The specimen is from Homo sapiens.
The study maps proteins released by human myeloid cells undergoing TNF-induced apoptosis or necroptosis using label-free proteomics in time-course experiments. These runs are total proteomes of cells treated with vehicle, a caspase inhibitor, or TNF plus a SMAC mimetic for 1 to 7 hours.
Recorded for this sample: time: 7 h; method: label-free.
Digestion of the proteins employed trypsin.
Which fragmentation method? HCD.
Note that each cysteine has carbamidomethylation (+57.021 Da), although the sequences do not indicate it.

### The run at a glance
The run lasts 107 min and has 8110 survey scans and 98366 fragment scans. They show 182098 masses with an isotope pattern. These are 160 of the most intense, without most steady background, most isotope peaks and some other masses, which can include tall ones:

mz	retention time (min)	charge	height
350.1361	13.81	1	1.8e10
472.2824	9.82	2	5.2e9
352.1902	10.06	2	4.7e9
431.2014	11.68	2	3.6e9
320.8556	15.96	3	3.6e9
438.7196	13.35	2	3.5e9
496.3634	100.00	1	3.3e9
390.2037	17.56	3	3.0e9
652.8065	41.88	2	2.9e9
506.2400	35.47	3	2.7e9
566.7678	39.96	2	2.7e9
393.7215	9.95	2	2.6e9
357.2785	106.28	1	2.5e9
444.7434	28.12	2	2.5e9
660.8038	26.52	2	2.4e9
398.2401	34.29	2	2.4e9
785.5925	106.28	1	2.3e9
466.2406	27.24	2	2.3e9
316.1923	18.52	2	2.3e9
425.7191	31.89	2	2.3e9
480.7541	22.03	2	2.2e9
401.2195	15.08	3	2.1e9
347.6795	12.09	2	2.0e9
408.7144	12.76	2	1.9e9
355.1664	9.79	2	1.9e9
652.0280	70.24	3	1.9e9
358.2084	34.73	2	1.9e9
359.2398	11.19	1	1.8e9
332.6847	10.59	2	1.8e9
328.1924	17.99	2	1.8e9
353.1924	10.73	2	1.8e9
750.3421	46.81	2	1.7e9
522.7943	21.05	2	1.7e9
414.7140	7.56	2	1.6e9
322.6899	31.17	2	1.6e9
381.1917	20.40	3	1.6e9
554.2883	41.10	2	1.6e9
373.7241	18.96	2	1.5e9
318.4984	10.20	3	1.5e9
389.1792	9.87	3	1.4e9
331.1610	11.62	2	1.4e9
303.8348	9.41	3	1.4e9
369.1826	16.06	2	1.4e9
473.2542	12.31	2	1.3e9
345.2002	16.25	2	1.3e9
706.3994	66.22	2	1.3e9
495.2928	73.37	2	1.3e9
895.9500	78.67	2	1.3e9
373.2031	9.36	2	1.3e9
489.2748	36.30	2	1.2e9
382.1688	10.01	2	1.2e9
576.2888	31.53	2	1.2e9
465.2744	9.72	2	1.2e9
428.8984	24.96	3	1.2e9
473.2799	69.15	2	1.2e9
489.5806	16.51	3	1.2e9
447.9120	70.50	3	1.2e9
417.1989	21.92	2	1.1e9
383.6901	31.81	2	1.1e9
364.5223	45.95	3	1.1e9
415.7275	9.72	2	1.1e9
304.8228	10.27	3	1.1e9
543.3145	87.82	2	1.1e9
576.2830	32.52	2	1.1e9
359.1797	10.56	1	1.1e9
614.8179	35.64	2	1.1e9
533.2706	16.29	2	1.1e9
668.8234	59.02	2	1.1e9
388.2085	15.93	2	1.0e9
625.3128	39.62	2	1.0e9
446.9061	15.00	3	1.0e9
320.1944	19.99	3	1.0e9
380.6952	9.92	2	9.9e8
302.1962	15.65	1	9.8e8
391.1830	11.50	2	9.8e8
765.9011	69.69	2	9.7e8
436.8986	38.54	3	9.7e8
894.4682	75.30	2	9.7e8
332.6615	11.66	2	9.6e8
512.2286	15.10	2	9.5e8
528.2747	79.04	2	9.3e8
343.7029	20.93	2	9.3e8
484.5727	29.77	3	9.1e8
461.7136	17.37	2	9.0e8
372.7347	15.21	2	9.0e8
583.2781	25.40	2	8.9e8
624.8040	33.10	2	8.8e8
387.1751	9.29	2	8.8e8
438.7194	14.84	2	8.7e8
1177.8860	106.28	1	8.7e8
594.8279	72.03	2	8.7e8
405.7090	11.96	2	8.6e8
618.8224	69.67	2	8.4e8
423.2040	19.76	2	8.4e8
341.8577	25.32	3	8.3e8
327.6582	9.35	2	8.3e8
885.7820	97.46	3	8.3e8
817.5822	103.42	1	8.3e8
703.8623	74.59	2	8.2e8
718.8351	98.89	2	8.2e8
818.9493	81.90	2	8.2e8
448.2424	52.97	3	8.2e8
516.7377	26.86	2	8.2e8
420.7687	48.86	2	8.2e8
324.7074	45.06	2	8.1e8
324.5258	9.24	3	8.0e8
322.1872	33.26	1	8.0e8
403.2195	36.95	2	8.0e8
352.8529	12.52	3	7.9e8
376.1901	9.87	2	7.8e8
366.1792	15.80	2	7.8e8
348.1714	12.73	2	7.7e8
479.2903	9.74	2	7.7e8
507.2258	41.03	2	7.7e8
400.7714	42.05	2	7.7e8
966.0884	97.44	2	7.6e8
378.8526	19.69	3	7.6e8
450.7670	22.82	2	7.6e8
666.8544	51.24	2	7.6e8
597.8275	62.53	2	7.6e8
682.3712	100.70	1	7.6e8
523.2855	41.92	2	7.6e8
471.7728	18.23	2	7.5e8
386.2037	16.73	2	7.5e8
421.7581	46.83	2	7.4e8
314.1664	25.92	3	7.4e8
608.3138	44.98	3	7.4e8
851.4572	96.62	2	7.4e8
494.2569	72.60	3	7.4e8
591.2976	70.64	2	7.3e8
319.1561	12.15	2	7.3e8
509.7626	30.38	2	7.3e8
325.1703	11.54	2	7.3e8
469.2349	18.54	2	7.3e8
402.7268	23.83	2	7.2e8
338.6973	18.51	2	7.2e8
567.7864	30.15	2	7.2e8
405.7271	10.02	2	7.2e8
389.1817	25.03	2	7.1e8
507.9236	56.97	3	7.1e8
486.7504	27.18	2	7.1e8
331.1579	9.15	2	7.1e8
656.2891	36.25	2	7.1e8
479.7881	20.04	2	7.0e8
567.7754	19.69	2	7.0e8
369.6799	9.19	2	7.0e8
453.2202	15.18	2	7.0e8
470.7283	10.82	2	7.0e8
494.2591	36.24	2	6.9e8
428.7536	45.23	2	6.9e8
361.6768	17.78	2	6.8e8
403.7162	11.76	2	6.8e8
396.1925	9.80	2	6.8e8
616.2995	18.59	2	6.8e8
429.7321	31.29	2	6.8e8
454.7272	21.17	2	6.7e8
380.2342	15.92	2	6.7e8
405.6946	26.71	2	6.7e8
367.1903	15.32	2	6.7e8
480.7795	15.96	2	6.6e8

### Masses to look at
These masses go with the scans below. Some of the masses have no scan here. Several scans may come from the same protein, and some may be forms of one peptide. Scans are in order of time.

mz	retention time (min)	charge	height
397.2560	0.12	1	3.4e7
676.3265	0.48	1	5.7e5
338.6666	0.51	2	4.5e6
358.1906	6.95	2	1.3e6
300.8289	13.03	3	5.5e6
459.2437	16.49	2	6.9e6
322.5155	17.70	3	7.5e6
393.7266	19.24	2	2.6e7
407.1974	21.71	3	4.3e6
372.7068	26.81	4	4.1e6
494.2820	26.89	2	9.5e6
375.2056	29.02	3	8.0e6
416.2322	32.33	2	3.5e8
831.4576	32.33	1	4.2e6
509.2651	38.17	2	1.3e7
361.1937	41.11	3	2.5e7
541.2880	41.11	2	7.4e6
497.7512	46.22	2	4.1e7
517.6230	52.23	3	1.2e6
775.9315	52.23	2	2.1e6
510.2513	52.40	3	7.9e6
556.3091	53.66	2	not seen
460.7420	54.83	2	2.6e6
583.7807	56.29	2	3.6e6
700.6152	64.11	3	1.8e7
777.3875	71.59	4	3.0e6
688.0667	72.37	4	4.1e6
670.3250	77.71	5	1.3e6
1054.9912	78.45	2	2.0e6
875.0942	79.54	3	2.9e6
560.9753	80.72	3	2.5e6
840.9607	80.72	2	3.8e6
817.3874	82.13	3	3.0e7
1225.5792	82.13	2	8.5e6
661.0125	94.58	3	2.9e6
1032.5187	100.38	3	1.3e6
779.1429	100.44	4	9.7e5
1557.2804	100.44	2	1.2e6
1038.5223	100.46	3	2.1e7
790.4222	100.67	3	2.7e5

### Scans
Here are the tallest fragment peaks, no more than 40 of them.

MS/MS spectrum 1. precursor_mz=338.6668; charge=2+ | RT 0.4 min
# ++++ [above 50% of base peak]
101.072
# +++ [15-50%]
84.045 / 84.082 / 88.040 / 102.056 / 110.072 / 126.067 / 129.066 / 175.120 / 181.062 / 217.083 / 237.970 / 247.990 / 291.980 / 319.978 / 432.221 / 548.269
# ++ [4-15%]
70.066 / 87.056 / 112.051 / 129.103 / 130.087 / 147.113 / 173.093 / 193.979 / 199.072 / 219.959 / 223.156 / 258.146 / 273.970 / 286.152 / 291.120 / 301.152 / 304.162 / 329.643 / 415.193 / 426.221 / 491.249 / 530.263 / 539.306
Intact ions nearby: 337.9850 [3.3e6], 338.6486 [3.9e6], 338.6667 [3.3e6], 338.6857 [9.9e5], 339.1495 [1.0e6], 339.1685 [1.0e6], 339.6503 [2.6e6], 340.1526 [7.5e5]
Suggested sequence: GAGTNEK (prob. 0.85) / something else (prob. 0.15)
Assigned peaks: 147.113 y1; 491.249 y4; 548.269 y5; 129.066 b2; 129.103 y1-H2O; 130.087 y1-NH3; 258.146 y2-H2O; 530.263 y5-H2O; 301.152 y6-H2O++; 101.072 a2; 84.045 imm. E-H2O; 84.082 imm. K-NH3; 87.056 imm. N; 102.056 imm. E

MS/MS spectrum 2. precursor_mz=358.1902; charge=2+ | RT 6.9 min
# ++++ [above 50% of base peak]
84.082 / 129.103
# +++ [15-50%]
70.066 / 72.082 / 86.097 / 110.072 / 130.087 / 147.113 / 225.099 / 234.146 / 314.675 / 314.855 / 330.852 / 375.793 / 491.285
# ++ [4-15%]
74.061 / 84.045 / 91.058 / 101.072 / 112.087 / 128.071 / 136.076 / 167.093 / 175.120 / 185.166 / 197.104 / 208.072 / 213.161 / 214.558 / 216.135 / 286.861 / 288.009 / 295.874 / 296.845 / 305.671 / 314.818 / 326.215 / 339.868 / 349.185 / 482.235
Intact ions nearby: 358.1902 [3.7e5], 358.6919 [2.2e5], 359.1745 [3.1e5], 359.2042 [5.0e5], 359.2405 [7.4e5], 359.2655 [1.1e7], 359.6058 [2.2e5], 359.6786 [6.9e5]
Suggested sequence: SHSGLSK (prob. 0.95)
Assigned peaks: 147.113 y1; 234.146 y2; 491.285 y5; 314.675 y6++; 225.099 b2; 482.235 b5; 129.103 y1-H2O; 130.087 y1-NH3; 216.135 y2-H2O; 305.671 y6-H2O++; 197.104 a2; 349.185 precursor-H2O++; 84.082 imm. K-NH3; 86.097 imm. L/I; 110.072 imm. H

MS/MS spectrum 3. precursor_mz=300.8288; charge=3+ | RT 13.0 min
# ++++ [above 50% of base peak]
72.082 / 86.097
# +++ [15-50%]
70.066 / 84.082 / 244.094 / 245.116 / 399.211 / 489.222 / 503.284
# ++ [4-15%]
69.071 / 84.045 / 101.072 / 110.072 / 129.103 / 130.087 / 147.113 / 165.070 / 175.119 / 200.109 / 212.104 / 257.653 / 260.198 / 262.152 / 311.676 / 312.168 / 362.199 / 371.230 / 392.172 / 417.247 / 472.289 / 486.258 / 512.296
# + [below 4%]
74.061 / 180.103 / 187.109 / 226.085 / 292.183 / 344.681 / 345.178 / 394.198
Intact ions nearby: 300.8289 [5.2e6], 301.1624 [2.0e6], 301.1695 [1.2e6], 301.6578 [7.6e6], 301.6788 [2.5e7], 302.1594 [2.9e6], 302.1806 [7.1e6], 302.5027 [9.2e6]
Suggested sequence: IM(+15.99)QIHSR (prob. 0.99)
Assigned peaks: 175.119 y1; 262.152 y2; 399.211 y3; 200.109 y3++; 512.296 y4; 394.198 y6++; 311.676 y5-H2O++; 312.168 y5-NH3++; 362.199 y6-CH4SO++; 84.045 imm. Q-NH3; 86.097 imm. L/I; 101.072 imm. Q; 110.072 imm. H

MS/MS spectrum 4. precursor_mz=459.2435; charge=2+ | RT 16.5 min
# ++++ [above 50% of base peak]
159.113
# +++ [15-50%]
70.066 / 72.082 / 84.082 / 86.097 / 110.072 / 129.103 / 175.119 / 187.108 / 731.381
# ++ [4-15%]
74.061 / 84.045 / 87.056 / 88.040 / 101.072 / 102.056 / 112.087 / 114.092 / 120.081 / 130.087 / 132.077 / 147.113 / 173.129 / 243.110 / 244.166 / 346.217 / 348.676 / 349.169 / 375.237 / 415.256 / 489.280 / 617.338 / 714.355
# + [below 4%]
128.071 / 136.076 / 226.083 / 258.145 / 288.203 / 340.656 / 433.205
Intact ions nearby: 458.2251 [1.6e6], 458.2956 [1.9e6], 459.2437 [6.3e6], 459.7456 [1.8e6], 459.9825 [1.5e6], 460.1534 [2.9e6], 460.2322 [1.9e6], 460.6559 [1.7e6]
Suggested sequence: SVNQNSIR (prob. 0.99)
Assigned peaks: 175.119 y1; 288.203 y2; 375.237 y3; 489.280 y4; 617.338 y5; 731.381 y6; 187.108 b2; 714.355 y6-NH3; 159.113 a2; 243.110 int NQ; 72.082 imm. V; 84.045 imm. Q-NH3; 86.097 imm. L/I; 87.056 imm. N; 101.072 imm. Q; 112.087 imm. R-NH3

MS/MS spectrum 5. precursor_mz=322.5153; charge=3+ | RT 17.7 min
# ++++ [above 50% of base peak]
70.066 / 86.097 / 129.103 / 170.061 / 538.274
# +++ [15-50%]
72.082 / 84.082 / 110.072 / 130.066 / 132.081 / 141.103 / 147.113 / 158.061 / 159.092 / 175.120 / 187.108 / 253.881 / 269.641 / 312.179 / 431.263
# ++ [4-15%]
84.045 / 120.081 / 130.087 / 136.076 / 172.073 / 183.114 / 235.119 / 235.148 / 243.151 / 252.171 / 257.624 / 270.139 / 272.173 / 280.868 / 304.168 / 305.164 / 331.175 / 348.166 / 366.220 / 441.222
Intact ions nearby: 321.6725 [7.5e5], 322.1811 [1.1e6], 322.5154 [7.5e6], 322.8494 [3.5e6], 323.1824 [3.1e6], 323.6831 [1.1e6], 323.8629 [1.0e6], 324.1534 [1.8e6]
Suggested sequence: WLKPEHR (prob. 0.99)
Assigned peaks: 175.120 y1; 312.179 y2; 441.222 y3; 538.274 y4; 269.641 y4++; 272.173 a2; 70.066 imm. P; 84.045 imm. E-H2O; 84.082 imm. K-NH3; 86.097 imm. L/I; 110.072 imm. H; 159.092 imm. W

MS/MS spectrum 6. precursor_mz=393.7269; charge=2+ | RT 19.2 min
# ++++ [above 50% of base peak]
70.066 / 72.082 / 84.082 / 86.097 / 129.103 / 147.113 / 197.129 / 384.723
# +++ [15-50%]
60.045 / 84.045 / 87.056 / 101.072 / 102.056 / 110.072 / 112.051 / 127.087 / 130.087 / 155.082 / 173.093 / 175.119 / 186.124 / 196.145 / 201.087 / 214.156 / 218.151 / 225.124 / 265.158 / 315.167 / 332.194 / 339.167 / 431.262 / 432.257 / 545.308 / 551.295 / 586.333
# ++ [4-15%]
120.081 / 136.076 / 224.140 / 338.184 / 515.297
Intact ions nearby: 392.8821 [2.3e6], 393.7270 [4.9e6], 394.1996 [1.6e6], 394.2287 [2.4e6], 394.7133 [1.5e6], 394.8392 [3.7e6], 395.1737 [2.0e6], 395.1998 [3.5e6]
Suggested sequence: QLNVNAK (prob. 0.99)
Assigned peaks: 147.113 y1; 218.151 y2; 332.194 y3; 431.262 y4; 545.308 y5; 129.103 y1-H2O; 130.087 y1-NH3; 315.167 y3-NH3; 224.140 b2-H2O; 225.124 b2-NH3; 338.184 b3-H2O; 339.167 b3-NH3; 551.295 b5-H2O; 101.072 a1; 214.156 a2; 384.723 precursor-H2O++; 72.082 imm. V; 84.045 imm. Q-NH3; 84.082 imm. K-NH3; 86.097 imm. L/I; 87.056 imm. N

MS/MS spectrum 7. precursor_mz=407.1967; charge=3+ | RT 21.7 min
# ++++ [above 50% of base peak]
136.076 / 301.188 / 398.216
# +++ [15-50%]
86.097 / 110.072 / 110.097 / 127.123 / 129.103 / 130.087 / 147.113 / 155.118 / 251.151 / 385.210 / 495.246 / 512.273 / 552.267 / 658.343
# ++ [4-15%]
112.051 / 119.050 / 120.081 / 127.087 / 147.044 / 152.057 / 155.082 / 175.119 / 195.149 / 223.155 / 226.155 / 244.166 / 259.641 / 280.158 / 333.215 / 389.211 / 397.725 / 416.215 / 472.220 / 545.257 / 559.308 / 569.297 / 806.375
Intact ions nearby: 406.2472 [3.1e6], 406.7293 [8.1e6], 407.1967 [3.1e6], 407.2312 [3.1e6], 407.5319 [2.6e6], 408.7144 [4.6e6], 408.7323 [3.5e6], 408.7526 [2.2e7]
Suggested sequence: YLHSCPESVK (prob. 0.99)
Assigned peaks: 147.113 y1; 333.215 y3; 559.308 y5; 280.158 y5++; 806.375 y7; 472.220 y8++; 129.103 y1-H2O; 130.087 y1-NH3; 86.097 imm. L/I; 110.072 imm. H; 136.076 imm. Y

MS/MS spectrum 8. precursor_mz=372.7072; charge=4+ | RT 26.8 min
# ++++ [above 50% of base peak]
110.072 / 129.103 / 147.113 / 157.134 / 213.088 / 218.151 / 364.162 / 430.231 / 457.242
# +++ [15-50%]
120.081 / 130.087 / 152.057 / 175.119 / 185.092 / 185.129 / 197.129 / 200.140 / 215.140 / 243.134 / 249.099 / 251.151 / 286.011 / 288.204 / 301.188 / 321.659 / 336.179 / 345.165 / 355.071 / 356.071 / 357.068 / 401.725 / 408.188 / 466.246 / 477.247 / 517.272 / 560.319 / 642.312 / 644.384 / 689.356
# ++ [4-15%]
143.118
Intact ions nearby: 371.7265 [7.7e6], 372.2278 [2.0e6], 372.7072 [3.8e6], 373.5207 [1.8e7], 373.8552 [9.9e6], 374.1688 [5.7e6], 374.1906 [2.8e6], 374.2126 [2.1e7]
Suggested sequence: SQHLLHLQQQQK (prob. 0.60) / QTTITSHFAKGPAK selected as M+1 (prob. 0.10) / something else (prob. 0.30)
Another sequence also explains some of the peaks.
Assigned peaks, assuming the first: 147.113 y1; 466.246 b4; 129.103 y1-H2O; 130.087 y1-NH3; 642.312 y5-NH3; 321.659 y5-NH3++; 110.072 imm. H

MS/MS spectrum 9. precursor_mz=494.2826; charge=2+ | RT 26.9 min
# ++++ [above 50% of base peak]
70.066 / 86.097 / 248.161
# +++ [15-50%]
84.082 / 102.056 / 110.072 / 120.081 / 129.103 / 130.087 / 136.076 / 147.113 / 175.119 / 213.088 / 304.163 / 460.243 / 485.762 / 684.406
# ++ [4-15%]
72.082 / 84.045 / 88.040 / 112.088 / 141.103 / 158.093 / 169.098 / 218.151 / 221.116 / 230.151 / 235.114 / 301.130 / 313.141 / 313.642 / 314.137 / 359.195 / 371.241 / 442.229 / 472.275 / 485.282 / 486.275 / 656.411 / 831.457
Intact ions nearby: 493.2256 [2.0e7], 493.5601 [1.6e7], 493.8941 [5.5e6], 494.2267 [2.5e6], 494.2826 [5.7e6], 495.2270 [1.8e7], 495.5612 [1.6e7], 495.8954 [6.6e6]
Suggested sequence: RLTIAEER (prob. 0.95)
Assigned peaks: 175.119 y1; 304.163 y2; 831.457 y7; 371.241 b3; 684.406 b6; 158.093 y1-NH3; 656.411 a6; 485.282 precursor-H2O++; 84.045 imm. E-H2O; 86.097 imm. L/I; 102.056 imm. E; 112.088 imm. R-NH3

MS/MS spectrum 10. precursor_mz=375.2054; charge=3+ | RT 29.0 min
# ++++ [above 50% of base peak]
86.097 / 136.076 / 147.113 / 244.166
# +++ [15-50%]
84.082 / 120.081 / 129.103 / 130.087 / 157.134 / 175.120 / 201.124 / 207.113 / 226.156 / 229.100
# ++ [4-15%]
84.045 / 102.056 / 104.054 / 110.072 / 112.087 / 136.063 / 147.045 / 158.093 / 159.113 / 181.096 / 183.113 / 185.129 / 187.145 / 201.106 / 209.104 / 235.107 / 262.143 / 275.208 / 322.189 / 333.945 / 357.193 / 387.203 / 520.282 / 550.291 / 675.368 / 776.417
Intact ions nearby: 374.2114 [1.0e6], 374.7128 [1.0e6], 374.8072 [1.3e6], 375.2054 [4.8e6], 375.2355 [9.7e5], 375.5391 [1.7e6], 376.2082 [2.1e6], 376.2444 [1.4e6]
Suggested sequence: YALTGDEVKK (prob. 0.85) / something else (prob. 0.15)
Assigned peaks: 147.113 y1; 275.208 y2; 675.368 y6; 776.417 y7; 235.107 b2; 129.103 y1-H2O; 130.087 y1-NH3; 207.113 a2; 84.045 imm. E-H2O; 84.082 imm. K-NH3; 86.097 imm. L/I; 102.056 imm. E; 136.076 imm. Y

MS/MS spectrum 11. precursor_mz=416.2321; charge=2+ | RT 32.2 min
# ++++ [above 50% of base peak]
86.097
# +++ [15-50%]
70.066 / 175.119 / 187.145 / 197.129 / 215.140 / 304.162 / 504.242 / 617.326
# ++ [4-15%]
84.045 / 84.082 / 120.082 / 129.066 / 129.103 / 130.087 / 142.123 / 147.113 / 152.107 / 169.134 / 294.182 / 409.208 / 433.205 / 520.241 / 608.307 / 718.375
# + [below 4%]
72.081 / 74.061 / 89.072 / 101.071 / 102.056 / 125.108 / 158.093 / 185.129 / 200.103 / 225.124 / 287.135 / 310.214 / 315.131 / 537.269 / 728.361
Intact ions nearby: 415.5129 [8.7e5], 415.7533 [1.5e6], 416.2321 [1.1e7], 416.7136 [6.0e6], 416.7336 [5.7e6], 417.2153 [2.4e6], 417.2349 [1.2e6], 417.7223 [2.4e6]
Relative to scan 9, the neutral mass is about 156.10 Da lighter. The peaks in common include that scan's y1 and y2. Shifted by that mass: that scan's b3 to 215.140 (b2 here).
Suggested sequence: LTIAEER (prob. 0.98)
Assigned peaks: 175.119 y1; 304.162 y2; 433.205 y3; 504.242 y4; 617.326 y5; 718.375 y6; 215.140 b2; 158.093 y1-NH3; 287.135 y2-NH3; 197.129 b2-H2O; 310.214 b3-H2O; 187.145 a2; 185.129 int IA; 74.061 imm. T; 84.045 imm. E-H2O; 86.097 imm. L/I; 102.056 imm. E

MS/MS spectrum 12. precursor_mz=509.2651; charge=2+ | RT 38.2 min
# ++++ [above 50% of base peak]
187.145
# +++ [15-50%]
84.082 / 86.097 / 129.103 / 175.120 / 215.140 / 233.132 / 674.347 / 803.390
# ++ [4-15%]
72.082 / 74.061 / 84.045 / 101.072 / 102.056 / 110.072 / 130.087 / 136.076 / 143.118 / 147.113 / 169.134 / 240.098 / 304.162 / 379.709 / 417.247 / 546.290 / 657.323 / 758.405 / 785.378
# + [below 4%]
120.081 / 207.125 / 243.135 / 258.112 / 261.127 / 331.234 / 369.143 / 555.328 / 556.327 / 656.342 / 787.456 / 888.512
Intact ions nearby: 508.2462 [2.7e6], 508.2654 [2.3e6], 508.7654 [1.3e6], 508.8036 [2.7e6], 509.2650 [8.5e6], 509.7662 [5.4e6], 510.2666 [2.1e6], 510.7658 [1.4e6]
Suggested sequence: TLEQEIER (prob. 0.99)
Assigned peaks: 175.120 y1; 304.162 y2; 417.247 y3; 546.290 y4; 674.347 y5; 803.390 y6; 215.140 b2; 656.342 y5-H2O; 657.323 y5-NH3; 785.378 y6-H2O; 74.061 a1; 187.145 a2; 240.098 int EQ-H2O; 243.135 int LE; 258.112 int EQ; 84.045 imm. E-H2O; 86.097 imm. L/I; 101.072 imm. Q; 102.056 imm. E

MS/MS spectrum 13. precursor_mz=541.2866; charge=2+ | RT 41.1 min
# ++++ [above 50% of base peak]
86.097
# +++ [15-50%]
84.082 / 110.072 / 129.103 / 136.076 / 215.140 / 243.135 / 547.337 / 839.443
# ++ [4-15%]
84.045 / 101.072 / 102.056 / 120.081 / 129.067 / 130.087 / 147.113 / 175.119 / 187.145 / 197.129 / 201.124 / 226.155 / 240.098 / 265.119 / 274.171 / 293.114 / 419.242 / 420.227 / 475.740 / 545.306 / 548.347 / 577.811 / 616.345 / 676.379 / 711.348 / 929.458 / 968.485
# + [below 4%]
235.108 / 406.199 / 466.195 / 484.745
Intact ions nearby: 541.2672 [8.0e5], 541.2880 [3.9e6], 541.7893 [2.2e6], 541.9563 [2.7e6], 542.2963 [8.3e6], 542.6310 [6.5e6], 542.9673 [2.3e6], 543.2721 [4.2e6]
Suggested sequence: IEYEPFRK (prob. 0.99)
Assigned peaks: 147.113 y1; 547.337 y4; 274.171 y4++; 676.379 y5; 839.443 y6; 420.227 y6++; 968.485 y7; 484.745 y7++; 243.135 b2; 406.199 b3; 129.103 y1-H2O; 130.087 y1-NH3; 475.740 y7-H2O++; 215.140 a2; 265.119 int EY-CO; 293.114 int EY; 84.045 imm. E-H2O; 84.082 imm. K-NH3; 86.097 imm. L/I; 102.056 imm. E; 120.081 imm. F; 136.076 imm. Y

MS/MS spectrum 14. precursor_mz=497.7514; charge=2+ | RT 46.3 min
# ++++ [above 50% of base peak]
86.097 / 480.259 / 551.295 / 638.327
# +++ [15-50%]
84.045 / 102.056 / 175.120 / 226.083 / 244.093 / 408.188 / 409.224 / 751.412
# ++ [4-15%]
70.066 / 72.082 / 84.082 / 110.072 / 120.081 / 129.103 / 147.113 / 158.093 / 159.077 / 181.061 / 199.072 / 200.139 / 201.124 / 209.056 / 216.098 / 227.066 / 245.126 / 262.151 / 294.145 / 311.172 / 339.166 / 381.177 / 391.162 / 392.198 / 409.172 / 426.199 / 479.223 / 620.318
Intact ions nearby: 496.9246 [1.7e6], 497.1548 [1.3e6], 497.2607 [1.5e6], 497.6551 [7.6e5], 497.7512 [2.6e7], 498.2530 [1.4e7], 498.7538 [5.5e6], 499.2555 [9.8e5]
Suggested sequence: ENLSAAFSR (prob. 0.99)
Assigned peaks: 175.120 y1; 262.151 y2; 409.224 y3; 480.259 y4; 551.295 y5; 638.327 y6; 751.412 y7; 244.093 b2; 158.093 y1-NH3; 245.126 y2-NH3; 392.198 y3-NH3; 620.318 y6-H2O; 226.083 b2-H2O; 227.066 b2-NH3; 339.166 b3-H2O; 426.199 b4-H2O; 102.056 a1; 216.098 a2; 159.077 int SA; 201.124 int LS; 84.045 imm. E-H2O; 86.097 imm. L/I; 120.081 imm. F

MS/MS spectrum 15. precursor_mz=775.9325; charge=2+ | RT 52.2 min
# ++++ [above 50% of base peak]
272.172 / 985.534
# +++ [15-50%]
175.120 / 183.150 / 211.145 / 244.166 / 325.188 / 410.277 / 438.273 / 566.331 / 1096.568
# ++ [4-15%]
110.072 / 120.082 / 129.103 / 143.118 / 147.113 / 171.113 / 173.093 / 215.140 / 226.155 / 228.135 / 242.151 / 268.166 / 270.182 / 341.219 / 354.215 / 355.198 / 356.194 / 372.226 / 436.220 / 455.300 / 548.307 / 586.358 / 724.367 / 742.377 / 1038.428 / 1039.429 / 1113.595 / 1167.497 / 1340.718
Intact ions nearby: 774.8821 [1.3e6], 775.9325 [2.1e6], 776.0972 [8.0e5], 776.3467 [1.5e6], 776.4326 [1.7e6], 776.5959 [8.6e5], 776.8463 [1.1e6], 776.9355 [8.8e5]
Suggested sequence: PLGGIQPSSQTIQPK (prob. 0.99)
Assigned peaks: 147.113 y1; 244.166 y2; 372.226 y3; 586.358 y5; 985.534 y9; 1113.595 y10; 1340.718 y13; 211.145 b2; 268.166 b3; 325.188 b4; 438.273 b5; 566.331 b6; 129.103 y1-H2O; 226.155 y2-H2O; 354.215 y3-H2O; 355.198 y3-NH3; 1096.568 y10-NH3; 183.150 a2; 410.277 a5; 143.118 int LG-CO; 171.113 int LG; 215.140 int TI; 228.135 int LGG; 242.151 int IQ; 341.219 int LGGI; 356.194 int GGIQ

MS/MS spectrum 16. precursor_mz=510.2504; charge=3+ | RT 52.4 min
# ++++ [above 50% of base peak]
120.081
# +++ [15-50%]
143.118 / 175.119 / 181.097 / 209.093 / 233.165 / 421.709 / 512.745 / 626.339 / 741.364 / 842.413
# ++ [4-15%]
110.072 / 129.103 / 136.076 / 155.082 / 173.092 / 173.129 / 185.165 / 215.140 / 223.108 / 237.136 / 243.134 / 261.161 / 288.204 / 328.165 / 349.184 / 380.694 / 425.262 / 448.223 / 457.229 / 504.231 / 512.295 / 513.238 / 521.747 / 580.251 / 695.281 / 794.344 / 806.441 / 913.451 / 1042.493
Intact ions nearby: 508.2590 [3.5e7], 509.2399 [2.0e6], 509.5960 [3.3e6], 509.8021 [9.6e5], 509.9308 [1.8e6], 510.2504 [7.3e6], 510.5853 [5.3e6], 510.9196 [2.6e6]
Suggested sequence: EPFLEATDNSHLR (prob. 0.99)
Assigned peaks: 175.119 y1; 288.204 y2; 425.262 y3; 512.295 y4; 626.339 y5; 741.364 y6; 842.413 y7; 421.709 y7++; 913.451 y8; 457.229 y8++; 1042.493 y9; 521.747 y9++; 448.223 y8-H2O++; 512.745 y9-H2O++; 513.238 y9-NH3++; 209.093 b2-H2O; 155.082 int AT-H2O; 173.092 int AT; 215.140 int LE-CO; 233.165 int FL-CO; 243.134 int LE; 261.161 int FL; 110.072 imm. H; 120.081 imm. F
Likely co-fragmented peptide: GLQVHVVVDACSSR, 3+, precursor 509.60. Ions: 349.184 y3; 580.251 y5; 695.281 y6; 794.344 y7

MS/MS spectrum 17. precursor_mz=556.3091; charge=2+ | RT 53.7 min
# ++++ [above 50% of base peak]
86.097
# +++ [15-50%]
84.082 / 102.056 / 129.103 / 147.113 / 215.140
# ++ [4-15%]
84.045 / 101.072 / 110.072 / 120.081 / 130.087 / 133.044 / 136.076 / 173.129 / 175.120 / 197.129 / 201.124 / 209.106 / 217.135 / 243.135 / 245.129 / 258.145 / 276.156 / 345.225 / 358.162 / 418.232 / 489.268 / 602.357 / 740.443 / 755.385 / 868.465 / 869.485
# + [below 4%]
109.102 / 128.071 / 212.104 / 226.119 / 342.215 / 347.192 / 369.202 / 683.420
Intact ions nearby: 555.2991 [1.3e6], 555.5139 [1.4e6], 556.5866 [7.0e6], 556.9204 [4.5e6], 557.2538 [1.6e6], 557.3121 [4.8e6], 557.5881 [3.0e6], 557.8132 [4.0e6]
Suggested sequence: ELEGPQIAVR (prob. 0.99)
Assigned peaks: 175.120 y1; 345.225 y3; 683.420 y6; 342.215 y6++; 740.443 y7; 869.485 y8; 243.135 b2; 102.056 a1; 215.140 a2; 226.119 int PQ; 84.045 imm. E-H2O; 86.097 imm. L/I; 101.072 imm. Q

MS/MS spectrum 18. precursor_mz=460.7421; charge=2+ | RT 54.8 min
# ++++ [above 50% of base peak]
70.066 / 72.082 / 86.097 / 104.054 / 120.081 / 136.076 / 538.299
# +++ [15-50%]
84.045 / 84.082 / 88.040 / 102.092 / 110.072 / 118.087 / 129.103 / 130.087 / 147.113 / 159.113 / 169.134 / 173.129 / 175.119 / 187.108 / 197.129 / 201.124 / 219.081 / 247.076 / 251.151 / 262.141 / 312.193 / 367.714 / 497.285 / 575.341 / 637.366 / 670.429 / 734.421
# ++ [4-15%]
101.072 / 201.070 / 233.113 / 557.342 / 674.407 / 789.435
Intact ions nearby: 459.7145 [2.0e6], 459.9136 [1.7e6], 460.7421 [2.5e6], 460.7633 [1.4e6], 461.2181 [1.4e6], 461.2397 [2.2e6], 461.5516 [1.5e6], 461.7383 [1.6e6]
Suggested sequence: MDVISIDK (prob. 0.90)
Assigned peaks: 147.113 y1; 262.141 y2; 575.341 y5; 674.407 y6; 789.435 y7; 247.076 b2; 129.103 y1-H2O; 130.087 y1-NH3; 219.081 a2; 72.082 imm. V; 84.082 imm. K-NH3; 86.097 imm. L/I; 88.040 imm. D; 104.054 imm. M

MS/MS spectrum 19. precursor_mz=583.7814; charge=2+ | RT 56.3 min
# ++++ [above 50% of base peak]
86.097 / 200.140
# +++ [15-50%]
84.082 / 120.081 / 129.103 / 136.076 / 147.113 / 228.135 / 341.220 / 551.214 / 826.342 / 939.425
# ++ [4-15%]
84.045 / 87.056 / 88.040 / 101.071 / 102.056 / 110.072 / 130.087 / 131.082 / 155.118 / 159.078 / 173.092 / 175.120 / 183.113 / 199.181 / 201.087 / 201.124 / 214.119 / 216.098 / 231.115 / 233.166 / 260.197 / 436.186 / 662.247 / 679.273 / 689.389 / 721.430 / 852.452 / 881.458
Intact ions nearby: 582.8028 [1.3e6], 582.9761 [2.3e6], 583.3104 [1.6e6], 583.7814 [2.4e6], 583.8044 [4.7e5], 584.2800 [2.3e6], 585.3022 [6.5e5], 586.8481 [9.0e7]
Suggested sequence: NLLFQDCEK (prob. 0.99)
Assigned peaks: 147.113 y1; 436.186 y3; 551.214 y4; 679.273 y5; 826.342 y6; 939.425 y7; 228.135 b2; 341.220 b3; 129.103 y1-H2O; 130.087 y1-NH3; 662.247 y5-NH3; 87.056 a1; 200.140 a2; 84.045 imm. E-H2O; 84.082 imm. K-NH3; 86.097 imm. L/I; 88.040 imm. D; 101.071 imm. Q; 102.056 imm. E; 120.081 imm. F

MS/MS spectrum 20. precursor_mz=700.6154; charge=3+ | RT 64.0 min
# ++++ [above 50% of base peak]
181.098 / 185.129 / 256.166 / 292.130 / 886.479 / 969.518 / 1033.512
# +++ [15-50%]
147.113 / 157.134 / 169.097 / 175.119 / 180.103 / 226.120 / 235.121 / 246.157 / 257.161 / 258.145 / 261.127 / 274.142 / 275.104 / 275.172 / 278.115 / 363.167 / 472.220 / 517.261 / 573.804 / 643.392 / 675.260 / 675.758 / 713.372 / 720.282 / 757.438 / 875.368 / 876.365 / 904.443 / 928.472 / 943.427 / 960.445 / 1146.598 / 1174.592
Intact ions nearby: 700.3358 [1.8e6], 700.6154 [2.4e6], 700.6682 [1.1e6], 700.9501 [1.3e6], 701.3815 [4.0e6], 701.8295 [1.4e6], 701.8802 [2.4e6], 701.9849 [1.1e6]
Suggested sequence: unknown

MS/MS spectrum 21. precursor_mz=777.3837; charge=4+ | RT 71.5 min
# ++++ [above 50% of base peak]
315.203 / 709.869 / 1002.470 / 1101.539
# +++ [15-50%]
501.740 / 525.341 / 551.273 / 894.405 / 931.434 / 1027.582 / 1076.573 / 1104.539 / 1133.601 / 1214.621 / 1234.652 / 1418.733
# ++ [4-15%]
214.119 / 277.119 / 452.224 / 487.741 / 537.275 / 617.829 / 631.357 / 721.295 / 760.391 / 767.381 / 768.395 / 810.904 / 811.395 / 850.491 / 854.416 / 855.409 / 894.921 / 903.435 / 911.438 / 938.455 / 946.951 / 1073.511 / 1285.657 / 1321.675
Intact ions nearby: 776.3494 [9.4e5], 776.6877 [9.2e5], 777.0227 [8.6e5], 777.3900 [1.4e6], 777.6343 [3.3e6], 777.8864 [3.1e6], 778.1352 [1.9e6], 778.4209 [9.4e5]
Suggested sequence: FEYSHGPIAVLANSSDPSTGPESTHPLPAK (prob. 0.99)
Assigned peaks: 315.203 y3; 525.341 y5; 1076.573 y10; 1133.601 y11; 1234.652 y12; 617.829 y12++; 1321.675 y13; 1418.733 y14; 709.869 y14++; 767.381 y15++; 810.904 y16++; 854.416 y17++; 911.438 y18++; 946.951 y19++; 277.119 b2; 721.295 b6; 931.434 b8; 1002.470 b9; 501.740 b9++; 1101.539 b10; 551.273 b10++; 1214.621 b11; 1285.657 b12; 903.435 a8

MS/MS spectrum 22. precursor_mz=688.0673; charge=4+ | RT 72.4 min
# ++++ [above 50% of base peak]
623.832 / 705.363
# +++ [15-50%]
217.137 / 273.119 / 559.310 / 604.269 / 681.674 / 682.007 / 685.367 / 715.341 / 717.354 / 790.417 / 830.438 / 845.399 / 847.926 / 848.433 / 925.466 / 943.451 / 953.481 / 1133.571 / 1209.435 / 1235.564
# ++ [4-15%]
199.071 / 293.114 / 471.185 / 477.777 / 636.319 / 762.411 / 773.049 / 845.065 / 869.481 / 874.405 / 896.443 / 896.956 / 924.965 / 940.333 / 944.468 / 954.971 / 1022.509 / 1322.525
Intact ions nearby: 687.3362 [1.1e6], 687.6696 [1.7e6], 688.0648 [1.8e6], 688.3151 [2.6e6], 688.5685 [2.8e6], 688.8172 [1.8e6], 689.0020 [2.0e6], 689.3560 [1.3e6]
Suggested sequence: ESGCSWHGGPDGLYEYLRPSGTPAR (prob. 0.99)
Assigned peaks: 685.367 y7; 477.777 y9++; 559.310 y10++; 623.832 y11++; 705.363 y12++; 790.417 y14++; 847.926 y15++; 896.443 y16++; 924.965 y17++; 953.481 y18++; 681.674 y19+++; 845.065 y23+++; 944.468 y18-H2O++; 199.071 b2-H2O; 940.333 b9-H2O; 1209.435 b12-H2O; 1322.525 b13-H2O; 293.114 int YE; 682.007 y19+++ isotope; 845.399 y23+++ isotope; 848.433 y15++ isotope; 925.466 y17++ isotope
Likely co-fragmented peptide: RAEDGSVIDYELIDQDAR, 3+, precursor 689.00. Ions: 604.269 y5; 715.341 b7; 717.354 y6; 830.438 y7; 943.451 b9; 1235.564 b11

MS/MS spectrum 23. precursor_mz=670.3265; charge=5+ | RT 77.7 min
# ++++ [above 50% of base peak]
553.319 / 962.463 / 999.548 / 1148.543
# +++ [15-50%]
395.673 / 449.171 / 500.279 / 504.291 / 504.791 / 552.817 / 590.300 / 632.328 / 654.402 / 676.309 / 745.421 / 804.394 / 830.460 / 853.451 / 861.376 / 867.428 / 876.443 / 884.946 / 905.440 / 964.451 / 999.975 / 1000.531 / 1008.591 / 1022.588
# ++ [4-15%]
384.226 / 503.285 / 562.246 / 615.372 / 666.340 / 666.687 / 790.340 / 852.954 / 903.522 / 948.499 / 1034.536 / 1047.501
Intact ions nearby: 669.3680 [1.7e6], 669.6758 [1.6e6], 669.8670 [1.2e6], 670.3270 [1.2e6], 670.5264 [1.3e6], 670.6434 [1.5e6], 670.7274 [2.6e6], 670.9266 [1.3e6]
Suggested sequence: DSNQTPHLLLTEDDPQSQHM(+15.99)TLSQAFHLK (prob. 0.60) / something else (prob. 0.40)
Assigned peaks: 830.460 y7; 884.946 y15++; 590.300 y15+++; 999.975 y17++; 876.443 y15-NH3++; 666.340 b12-H2O++
Likely co-fragmented peptide: M(+15.99)VSDINNAWGCLEQVEK, 3+, precursor 670.31. Ions: 449.171 b4; 503.285 y4; 632.328 y5; 790.340 b7; 861.376 b8; 905.440 y7; 962.463 y8; 1148.543 y9

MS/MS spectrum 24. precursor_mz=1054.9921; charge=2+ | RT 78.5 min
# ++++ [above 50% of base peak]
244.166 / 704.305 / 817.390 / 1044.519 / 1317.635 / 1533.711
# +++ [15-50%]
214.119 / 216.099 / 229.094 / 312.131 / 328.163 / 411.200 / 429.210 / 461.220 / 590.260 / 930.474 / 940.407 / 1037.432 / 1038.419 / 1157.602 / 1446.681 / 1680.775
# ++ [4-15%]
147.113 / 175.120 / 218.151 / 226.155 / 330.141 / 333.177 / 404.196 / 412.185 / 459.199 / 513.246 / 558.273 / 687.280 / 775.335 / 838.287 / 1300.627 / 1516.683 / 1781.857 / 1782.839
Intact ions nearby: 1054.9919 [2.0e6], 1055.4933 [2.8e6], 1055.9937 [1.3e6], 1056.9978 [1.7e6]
Suggested sequence: VNNTFSECLNLINEGCPK (prob. 0.99)
Assigned peaks: 147.113 y1; 244.166 y2; 404.196 y3; 461.220 y4; 590.260 y5; 704.305 y6; 817.390 y7; 930.474 y8; 1044.519 y9; 1157.602 y10; 1317.635 y11; 1446.681 y12; 1533.711 y13; 1680.775 y14; 214.119 b2; 328.163 b3; 429.210 b4; 226.155 y2-H2O; 687.280 y6-NH3; 1516.683 y13-NH3; 411.200 b4-H2O; 412.185 b4-NH3; 558.273 b5-H2O; 775.335 b7-NH3; 216.099 int NT; 229.094 int NN; 312.131 int NNT-H2O; 330.141 int NNT

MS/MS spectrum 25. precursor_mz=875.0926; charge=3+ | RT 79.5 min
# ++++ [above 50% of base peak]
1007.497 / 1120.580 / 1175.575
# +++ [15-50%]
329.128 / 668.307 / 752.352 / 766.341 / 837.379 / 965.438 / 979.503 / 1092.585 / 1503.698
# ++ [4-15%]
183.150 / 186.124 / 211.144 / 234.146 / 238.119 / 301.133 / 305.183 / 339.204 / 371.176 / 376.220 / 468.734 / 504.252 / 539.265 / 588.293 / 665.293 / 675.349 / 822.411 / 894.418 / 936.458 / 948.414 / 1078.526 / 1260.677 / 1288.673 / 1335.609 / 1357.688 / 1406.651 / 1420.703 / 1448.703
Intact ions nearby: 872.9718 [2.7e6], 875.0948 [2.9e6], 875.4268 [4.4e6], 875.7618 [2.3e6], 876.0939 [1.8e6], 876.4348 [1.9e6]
Suggested sequence: LFREEFNALPACPIQATCEAASK (prob. 0.99)
Assigned peaks: 234.146 y2; 305.183 y3; 376.220 y4; 665.293 y6; 766.341 y7; 837.379 y8; 965.438 y9; 1078.526 y10; 1175.575 y11; 588.293 y11++; 1335.609 y12; 668.307 y12++; 1406.651 y13; 1503.698 y14; 752.352 y14++; 675.349 b5; 822.411 b6; 936.458 b7; 468.734 b7++; 1007.497 b8; 504.252 b8++; 1120.580 b9; 1288.673 b11; 1448.703 b12; 948.414 y9-NH3; 979.503 a8; 1092.585 a9; 1260.677 a11; 1420.703 a12; 183.150 int LP-CO; 211.144 int LP; 329.128 int PAC; 339.204 int PIQ; 371.176 int CPI; 539.265 int PACPI

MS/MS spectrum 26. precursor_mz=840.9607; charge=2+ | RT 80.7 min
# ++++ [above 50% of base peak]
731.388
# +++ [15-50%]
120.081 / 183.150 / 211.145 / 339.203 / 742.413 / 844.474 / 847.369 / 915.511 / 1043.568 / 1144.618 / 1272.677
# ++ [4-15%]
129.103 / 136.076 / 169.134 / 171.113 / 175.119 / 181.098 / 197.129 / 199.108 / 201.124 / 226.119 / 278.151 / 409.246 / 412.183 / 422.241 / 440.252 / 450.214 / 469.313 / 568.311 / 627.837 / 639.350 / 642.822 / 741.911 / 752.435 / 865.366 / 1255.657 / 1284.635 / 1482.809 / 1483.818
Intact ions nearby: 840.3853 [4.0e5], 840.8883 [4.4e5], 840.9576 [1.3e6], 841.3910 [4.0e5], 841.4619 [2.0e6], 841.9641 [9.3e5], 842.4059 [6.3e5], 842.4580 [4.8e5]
Suggested sequence: PTPIQTQAIPAIMSGR (prob. 0.99)
Assigned peaks: 175.119 y1; 450.214 y4; 731.388 y7; 844.474 y8; 915.511 y9; 1043.568 y10; 1144.618 y11; 1272.677 y12; 1482.809 y14; 741.911 y14++; 199.108 b2; 409.246 b4; 1255.657 y12-NH3; 627.837 y12-H2O++; 181.098 b2-H2O; 278.151 b3-H2O; 171.113 a2; 183.150 int PI-CO; 211.145 int PI; 339.203 int PIQ; 440.252 int TPIQ; 568.311 int PIQTQ; 639.350 int PIQTQA; 742.413 y14++ isotope; 1483.818 y14 isotope

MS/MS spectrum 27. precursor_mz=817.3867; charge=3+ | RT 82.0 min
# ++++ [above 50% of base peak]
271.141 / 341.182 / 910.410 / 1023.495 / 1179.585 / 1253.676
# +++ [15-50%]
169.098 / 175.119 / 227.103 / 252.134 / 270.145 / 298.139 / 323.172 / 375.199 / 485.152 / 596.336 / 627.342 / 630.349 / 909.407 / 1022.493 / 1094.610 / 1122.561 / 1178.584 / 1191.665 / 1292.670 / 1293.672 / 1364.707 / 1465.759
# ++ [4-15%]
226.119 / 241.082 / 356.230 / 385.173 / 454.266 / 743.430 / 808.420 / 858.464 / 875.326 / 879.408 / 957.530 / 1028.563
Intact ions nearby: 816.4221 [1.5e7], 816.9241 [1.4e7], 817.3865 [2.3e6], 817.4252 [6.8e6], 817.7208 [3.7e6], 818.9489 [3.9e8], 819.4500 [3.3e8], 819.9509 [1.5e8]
Suggested sequence: EEEDVSGEPEASPSADTTILFVK (prob. 0.60) / something else (prob. 0.40)
Assigned peaks: 1094.610 y10; 1191.665 y11; 596.336 y11++; 875.326 b8; 1023.495 y20-NH3++; 241.082 b2-H2O; 485.152 b4-H2O

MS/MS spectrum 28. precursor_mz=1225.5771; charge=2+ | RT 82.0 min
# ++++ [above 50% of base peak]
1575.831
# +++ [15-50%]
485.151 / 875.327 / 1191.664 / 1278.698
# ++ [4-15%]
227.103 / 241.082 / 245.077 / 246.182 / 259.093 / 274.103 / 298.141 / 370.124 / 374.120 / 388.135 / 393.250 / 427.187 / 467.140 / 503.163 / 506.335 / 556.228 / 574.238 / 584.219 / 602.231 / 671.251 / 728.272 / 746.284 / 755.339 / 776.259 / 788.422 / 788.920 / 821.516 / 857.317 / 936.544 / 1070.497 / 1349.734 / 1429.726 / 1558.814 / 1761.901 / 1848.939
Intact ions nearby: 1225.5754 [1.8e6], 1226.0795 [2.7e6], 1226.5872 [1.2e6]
Suggested sequence: EEEDVSGEPEASPSADTTILFVK (prob. 0.99)
Assigned peaks: 246.182 y2; 393.250 y3; 506.335 y4; 821.516 y7; 936.544 y8; 1191.664 y11; 1278.698 y12; 1349.734 y13; 1575.831 y15; 788.422 y15++; 1761.901 y17; 1848.939 y18; 259.093 b2; 388.135 b3; 503.163 b4; 602.231 b5; 746.284 b7; 875.327 b8; 1558.814 y15-NH3; 241.082 b2-H2O; 370.124 b3-H2O; 485.151 b4-H2O; 584.219 b5-H2O; 671.251 b6-H2O; 728.272 b7-H2O; 857.317 b8-H2O; 574.238 a5; 227.103 int EP; 245.077 int ED; 274.103 int SGE; 298.141 int PEA; 374.120 int EED; 788.920 y15++ isotope

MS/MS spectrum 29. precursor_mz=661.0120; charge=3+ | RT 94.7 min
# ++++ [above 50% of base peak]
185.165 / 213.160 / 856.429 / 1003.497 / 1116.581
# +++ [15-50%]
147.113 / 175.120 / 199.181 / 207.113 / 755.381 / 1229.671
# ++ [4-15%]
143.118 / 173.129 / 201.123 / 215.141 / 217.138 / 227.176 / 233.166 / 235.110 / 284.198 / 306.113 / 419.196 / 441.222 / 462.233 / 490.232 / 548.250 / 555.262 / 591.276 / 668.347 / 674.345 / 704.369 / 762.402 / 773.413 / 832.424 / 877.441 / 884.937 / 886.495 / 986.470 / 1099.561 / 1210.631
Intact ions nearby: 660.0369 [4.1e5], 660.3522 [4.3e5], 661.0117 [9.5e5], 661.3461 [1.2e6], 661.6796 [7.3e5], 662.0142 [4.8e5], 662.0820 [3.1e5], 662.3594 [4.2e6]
Suggested sequence: IVAYSSMILFTSLNHER (prob. 0.99)
Assigned peaks: 175.120 y1; 441.222 y3; 555.262 y4; 668.347 y5; 755.381 y6; 856.429 y7; 1003.497 y8; 1116.581 y9; 1229.671 y10; 884.937 y15++; 213.160 b2; 284.198 b3; 986.470 y8-NH3; 1099.561 y9-NH3; 185.165 a2; 173.129 int SL-CO; 199.181 int IL-CO; 201.123 int SL; 207.113 int AY-CO; 227.176 int IL; 235.110 int AY; 306.113 int SSM; 419.196 int SSMI

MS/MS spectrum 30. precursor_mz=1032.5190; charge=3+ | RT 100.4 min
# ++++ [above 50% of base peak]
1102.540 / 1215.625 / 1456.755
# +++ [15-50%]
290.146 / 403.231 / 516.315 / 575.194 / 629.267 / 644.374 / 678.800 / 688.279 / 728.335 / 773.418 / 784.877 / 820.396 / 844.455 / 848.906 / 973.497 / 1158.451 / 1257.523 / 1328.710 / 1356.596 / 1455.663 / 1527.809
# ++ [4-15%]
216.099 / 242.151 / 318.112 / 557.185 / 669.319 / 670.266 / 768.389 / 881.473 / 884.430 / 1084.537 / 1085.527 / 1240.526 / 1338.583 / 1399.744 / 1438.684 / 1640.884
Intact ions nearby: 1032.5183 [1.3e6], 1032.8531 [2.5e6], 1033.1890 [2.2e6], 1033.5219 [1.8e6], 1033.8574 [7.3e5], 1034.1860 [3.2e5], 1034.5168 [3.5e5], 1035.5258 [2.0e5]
Suggested sequence: SQDDEIGD(-18.01)GTTGVVVLAGALLEEAEQLLDR (prob. 0.50) / SQDDEIGDGT(-18.01)TGVVVLAGALLEEAEQLLDR (prob. 0.15) / SQDDEIGDGTT(-18.01)GVVVLAGALLEEAEQLLDR (prob. 0.15) / something else (prob. 0.20)
Localization is not certain.
Assigned peaks, assuming the first: 290.146 y2; 403.231 y3; 516.315 y4; 644.374 y5; 773.418 y6; 844.455 y7; 973.497 y8; 1102.540 y9; 1215.625 y10; 1328.710 y11; 1399.744 y12; 1456.755 y13; 1527.809 y14; 1640.884 y15; 216.099 b2; 575.194 b5; 688.279 b6; 1158.451 b12; 1257.523 b13; 1356.596 b14; 1455.663 b15; 1084.537 y9-H2O; 557.185 b5-H2O; 670.266 b6-H2O; 1338.583 b14-H2O; 242.151 int QL

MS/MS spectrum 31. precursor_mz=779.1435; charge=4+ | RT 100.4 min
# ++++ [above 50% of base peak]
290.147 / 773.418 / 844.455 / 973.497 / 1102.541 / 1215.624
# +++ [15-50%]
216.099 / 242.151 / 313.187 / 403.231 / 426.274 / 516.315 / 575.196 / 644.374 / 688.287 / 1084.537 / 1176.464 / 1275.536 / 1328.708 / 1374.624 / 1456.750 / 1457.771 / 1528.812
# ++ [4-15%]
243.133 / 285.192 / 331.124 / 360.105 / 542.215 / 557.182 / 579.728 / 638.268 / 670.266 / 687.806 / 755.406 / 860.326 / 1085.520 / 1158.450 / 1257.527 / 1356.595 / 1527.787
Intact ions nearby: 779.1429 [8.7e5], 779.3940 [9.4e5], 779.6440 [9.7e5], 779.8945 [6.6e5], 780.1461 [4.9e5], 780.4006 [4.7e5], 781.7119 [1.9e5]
Suggested sequence: SQDDEIGDGTTGVVVLAGALLEEAEQLLDR (prob. 0.99)
Assigned peaks: 290.147 y2; 403.231 y3; 516.315 y4; 644.374 y5; 773.418 y6; 844.455 y7; 973.497 y8; 1102.541 y9; 1215.624 y10; 1328.708 y11; 216.099 b2; 331.124 b3; 575.196 b5; 860.326 b8; 1176.464 b12; 1275.536 b13; 755.406 y6-H2O; 1084.537 y9-H2O; 1085.520 y9-NH3; 557.182 b5-H2O; 670.266 b6-H2O; 1158.450 b12-H2O; 1257.527 b13-H2O; 1356.595 b14-H2O; 242.151 int QL; 243.133 int EI; 313.187 int LAGA; 360.105 int DDE

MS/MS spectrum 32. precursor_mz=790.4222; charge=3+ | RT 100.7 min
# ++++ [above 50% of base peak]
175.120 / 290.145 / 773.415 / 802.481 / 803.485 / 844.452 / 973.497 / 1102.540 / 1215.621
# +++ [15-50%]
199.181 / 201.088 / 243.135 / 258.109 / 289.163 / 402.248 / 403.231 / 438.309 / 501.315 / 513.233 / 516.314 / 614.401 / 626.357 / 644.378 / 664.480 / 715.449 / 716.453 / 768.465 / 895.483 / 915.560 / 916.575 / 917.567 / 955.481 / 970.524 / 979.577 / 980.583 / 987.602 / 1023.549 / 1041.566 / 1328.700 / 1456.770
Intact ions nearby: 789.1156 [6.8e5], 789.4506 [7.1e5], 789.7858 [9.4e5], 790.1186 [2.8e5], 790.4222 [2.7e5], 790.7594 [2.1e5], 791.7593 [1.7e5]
Relative to scan 31, the neutral mass is about 744.30 Da lighter. Shared peaks include that scan's y4, y5, y6, y7, y8, y9, y10 and y11.
Suggested sequence: DGTTGVVVLAGALLEEAEQLLDR (prob. 0.99)
Assigned peaks: 175.120 y1; 290.145 y2; 403.231 y3; 516.314 y4; 644.378 y5; 773.415 y6; 844.452 y7; 973.497 y8; 1102.540 y9; 1215.621 y10; 1328.700 y11; 1456.770 y13; 970.524 b11; 1041.566 b12; 626.357 y5-H2O; 955.481 y8-H2O; 513.233 b6-H2O; 895.483 b10-H2O; 1023.549 b12-H2O; 201.088 int EA; 243.135 int LE; 258.109 int EQ

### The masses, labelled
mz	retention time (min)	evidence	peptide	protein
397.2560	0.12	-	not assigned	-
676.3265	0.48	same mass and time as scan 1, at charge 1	GAGTNEK	ANXA5
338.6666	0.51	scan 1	GAGTNEK	ANXA5
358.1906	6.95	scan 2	SHSGLSK	DNAJC17
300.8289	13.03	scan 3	IM(+15.99)QIHSR	PSMC3
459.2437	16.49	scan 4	SVNQNSIR	ATXN10
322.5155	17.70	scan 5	WLKPEHR	ALDH16A1
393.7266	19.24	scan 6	QLNVNAK	GSPT1 (or a close relative)
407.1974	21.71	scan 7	YLHSCPESVK	NT5DC1
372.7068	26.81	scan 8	SQHLLHLQQQQK (uncertain)	ZFP36L2, if the peptide is right
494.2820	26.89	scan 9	RLTIAEER	RPS4X (or a close relative)
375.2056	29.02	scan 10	YALTGDEVKK	RPS4X (or a close relative)
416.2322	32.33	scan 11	LTIAEER	RPS4X (or a close relative)
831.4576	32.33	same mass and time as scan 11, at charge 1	LTIAEER	RPS4X (or a close relative)
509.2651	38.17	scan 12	TLEQEIER	DNAJC17
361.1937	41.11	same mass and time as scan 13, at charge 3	IEYEPFRK	DDX46
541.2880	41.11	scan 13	IEYEPFRK	DDX46
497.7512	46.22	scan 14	ENLSAAFSR	GSPT1 (or a close relative)
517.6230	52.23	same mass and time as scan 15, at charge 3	PLGGIQPSSQTIQPK	CDK13
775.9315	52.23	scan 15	PLGGIQPSSQTIQPK	CDK13
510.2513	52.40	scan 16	EPFLEATDNSHLR	SQLE
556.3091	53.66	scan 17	ELEGPQIAVR	GGA3
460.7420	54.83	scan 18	MDVISIDK	RPS4X
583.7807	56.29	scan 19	NLLFQDCEK	CKAP2
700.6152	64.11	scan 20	not assigned	-
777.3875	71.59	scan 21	FEYSHGPIAVLANSSDPSTGPESTHPLPAK	CDK13
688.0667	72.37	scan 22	ESGCSWHGGPDGLYEYLRPSGTPAR	ALDH16A1
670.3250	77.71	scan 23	DSNQTPHLLLTEDDPQSQHM(+15.99)TLSQAFHLK (uncertain)	CKAP2, if the peptide is right
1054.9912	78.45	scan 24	VNNTFSECLNLINEGCPK	CKAP2
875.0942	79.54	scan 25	LFREEFNALPACPIQATCEAASK	PTPRA
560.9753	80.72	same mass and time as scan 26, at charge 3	PTPIQTQAIPAIMSGR	DDX46
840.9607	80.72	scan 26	PTPIQTQAIPAIMSGR	DDX46
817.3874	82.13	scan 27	EEEDVSGEPEASPSADTTILFVK (uncertain)	SSR1, if the peptide is right
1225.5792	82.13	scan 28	EEEDVSGEPEASPSADTTILFVK	SSR1
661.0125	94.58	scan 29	IVAYSSMILFTSLNHER	ATXN10
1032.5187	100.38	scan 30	SQDDEIGD(-18.01)GTTGVVVLAGALLEEAEQLLDR (site uncertain)	CCT5
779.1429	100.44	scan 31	SQDDEIGDGTTGVVVLAGALLEEAEQLLDR	CCT5
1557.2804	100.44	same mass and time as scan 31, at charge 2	SQDDEIGDGTTGVVVLAGALLEEAEQLLDR	CCT5
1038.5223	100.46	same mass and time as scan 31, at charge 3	SQDDEIGDGTTGVVVLAGALLEEAEQLLDR	CCT5
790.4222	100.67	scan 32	DGTTGVVVLAGALLEEAEQLLDR	CCT5

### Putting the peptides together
- Scans 2 and 12: 2 peptides of DnaJ homolog subfamily C member 17 (DNAJC17, Q9NVM6). These scans cover residues 123-130 and 258-264 of its 304 residues.
- Scans 4 and 29: 2 peptides of Ataxin-10 (ATXN10, Q9UBB4). These scans cover residues 96-103 and 173-189 of its 475 residues.
- Scans 5 and 22: 2 peptides of Aldehyde dehydrogenase family 16 member A1 (ALDH16A1, Q8IZ83). These scans cover residues 48-54 and 469-493 of its 802 residues.
- Scans 6 and 14: 2 peptides of Isoform 2 of Eukaryotic peptide chain release factor GTP-binding subunit ERF3A (GSPT1, P15170-2). These scans cover residues 59-74 of its 636 residues. Each could also come from a close relative.
- Scans 9, 10, 11 and 18: 4 peptides of Small ribosomal subunit protein eS4, X isoform (RPS4X, P62701). These scans cover residues 54-63, 87-94 and 245-252 of its 263 residues. 3 of the peptides could also come from a close relative.
- Scans 13 and 26: 2 peptides of Probable ATP-dependent RNA helicase DDX46 (DDX46, Q7L014). These scans cover residues 326-333 and 395-410 of its 1031 residues.
- Scans 15 and 21: 2 peptides of Cyclin-dependent kinase 13 (CDK13, Q14004). These scans cover residues 1155-1169 and 1427-1456 of its 1512 residues.
- Scans 19 and 24: 2 peptides of Cytoskeleton-associated protein 2 (CKAP2, Q8WWK9). These scans cover residues 423-440 and 556-564 of its 683 residues. Scan 23 may belong here too.
- Scans 30, 31 and 32: 2 peptides of T-complex protein 1 subunit epsilon (CCT5, P48643). These scans cover residues 97-126 of its 541 residues.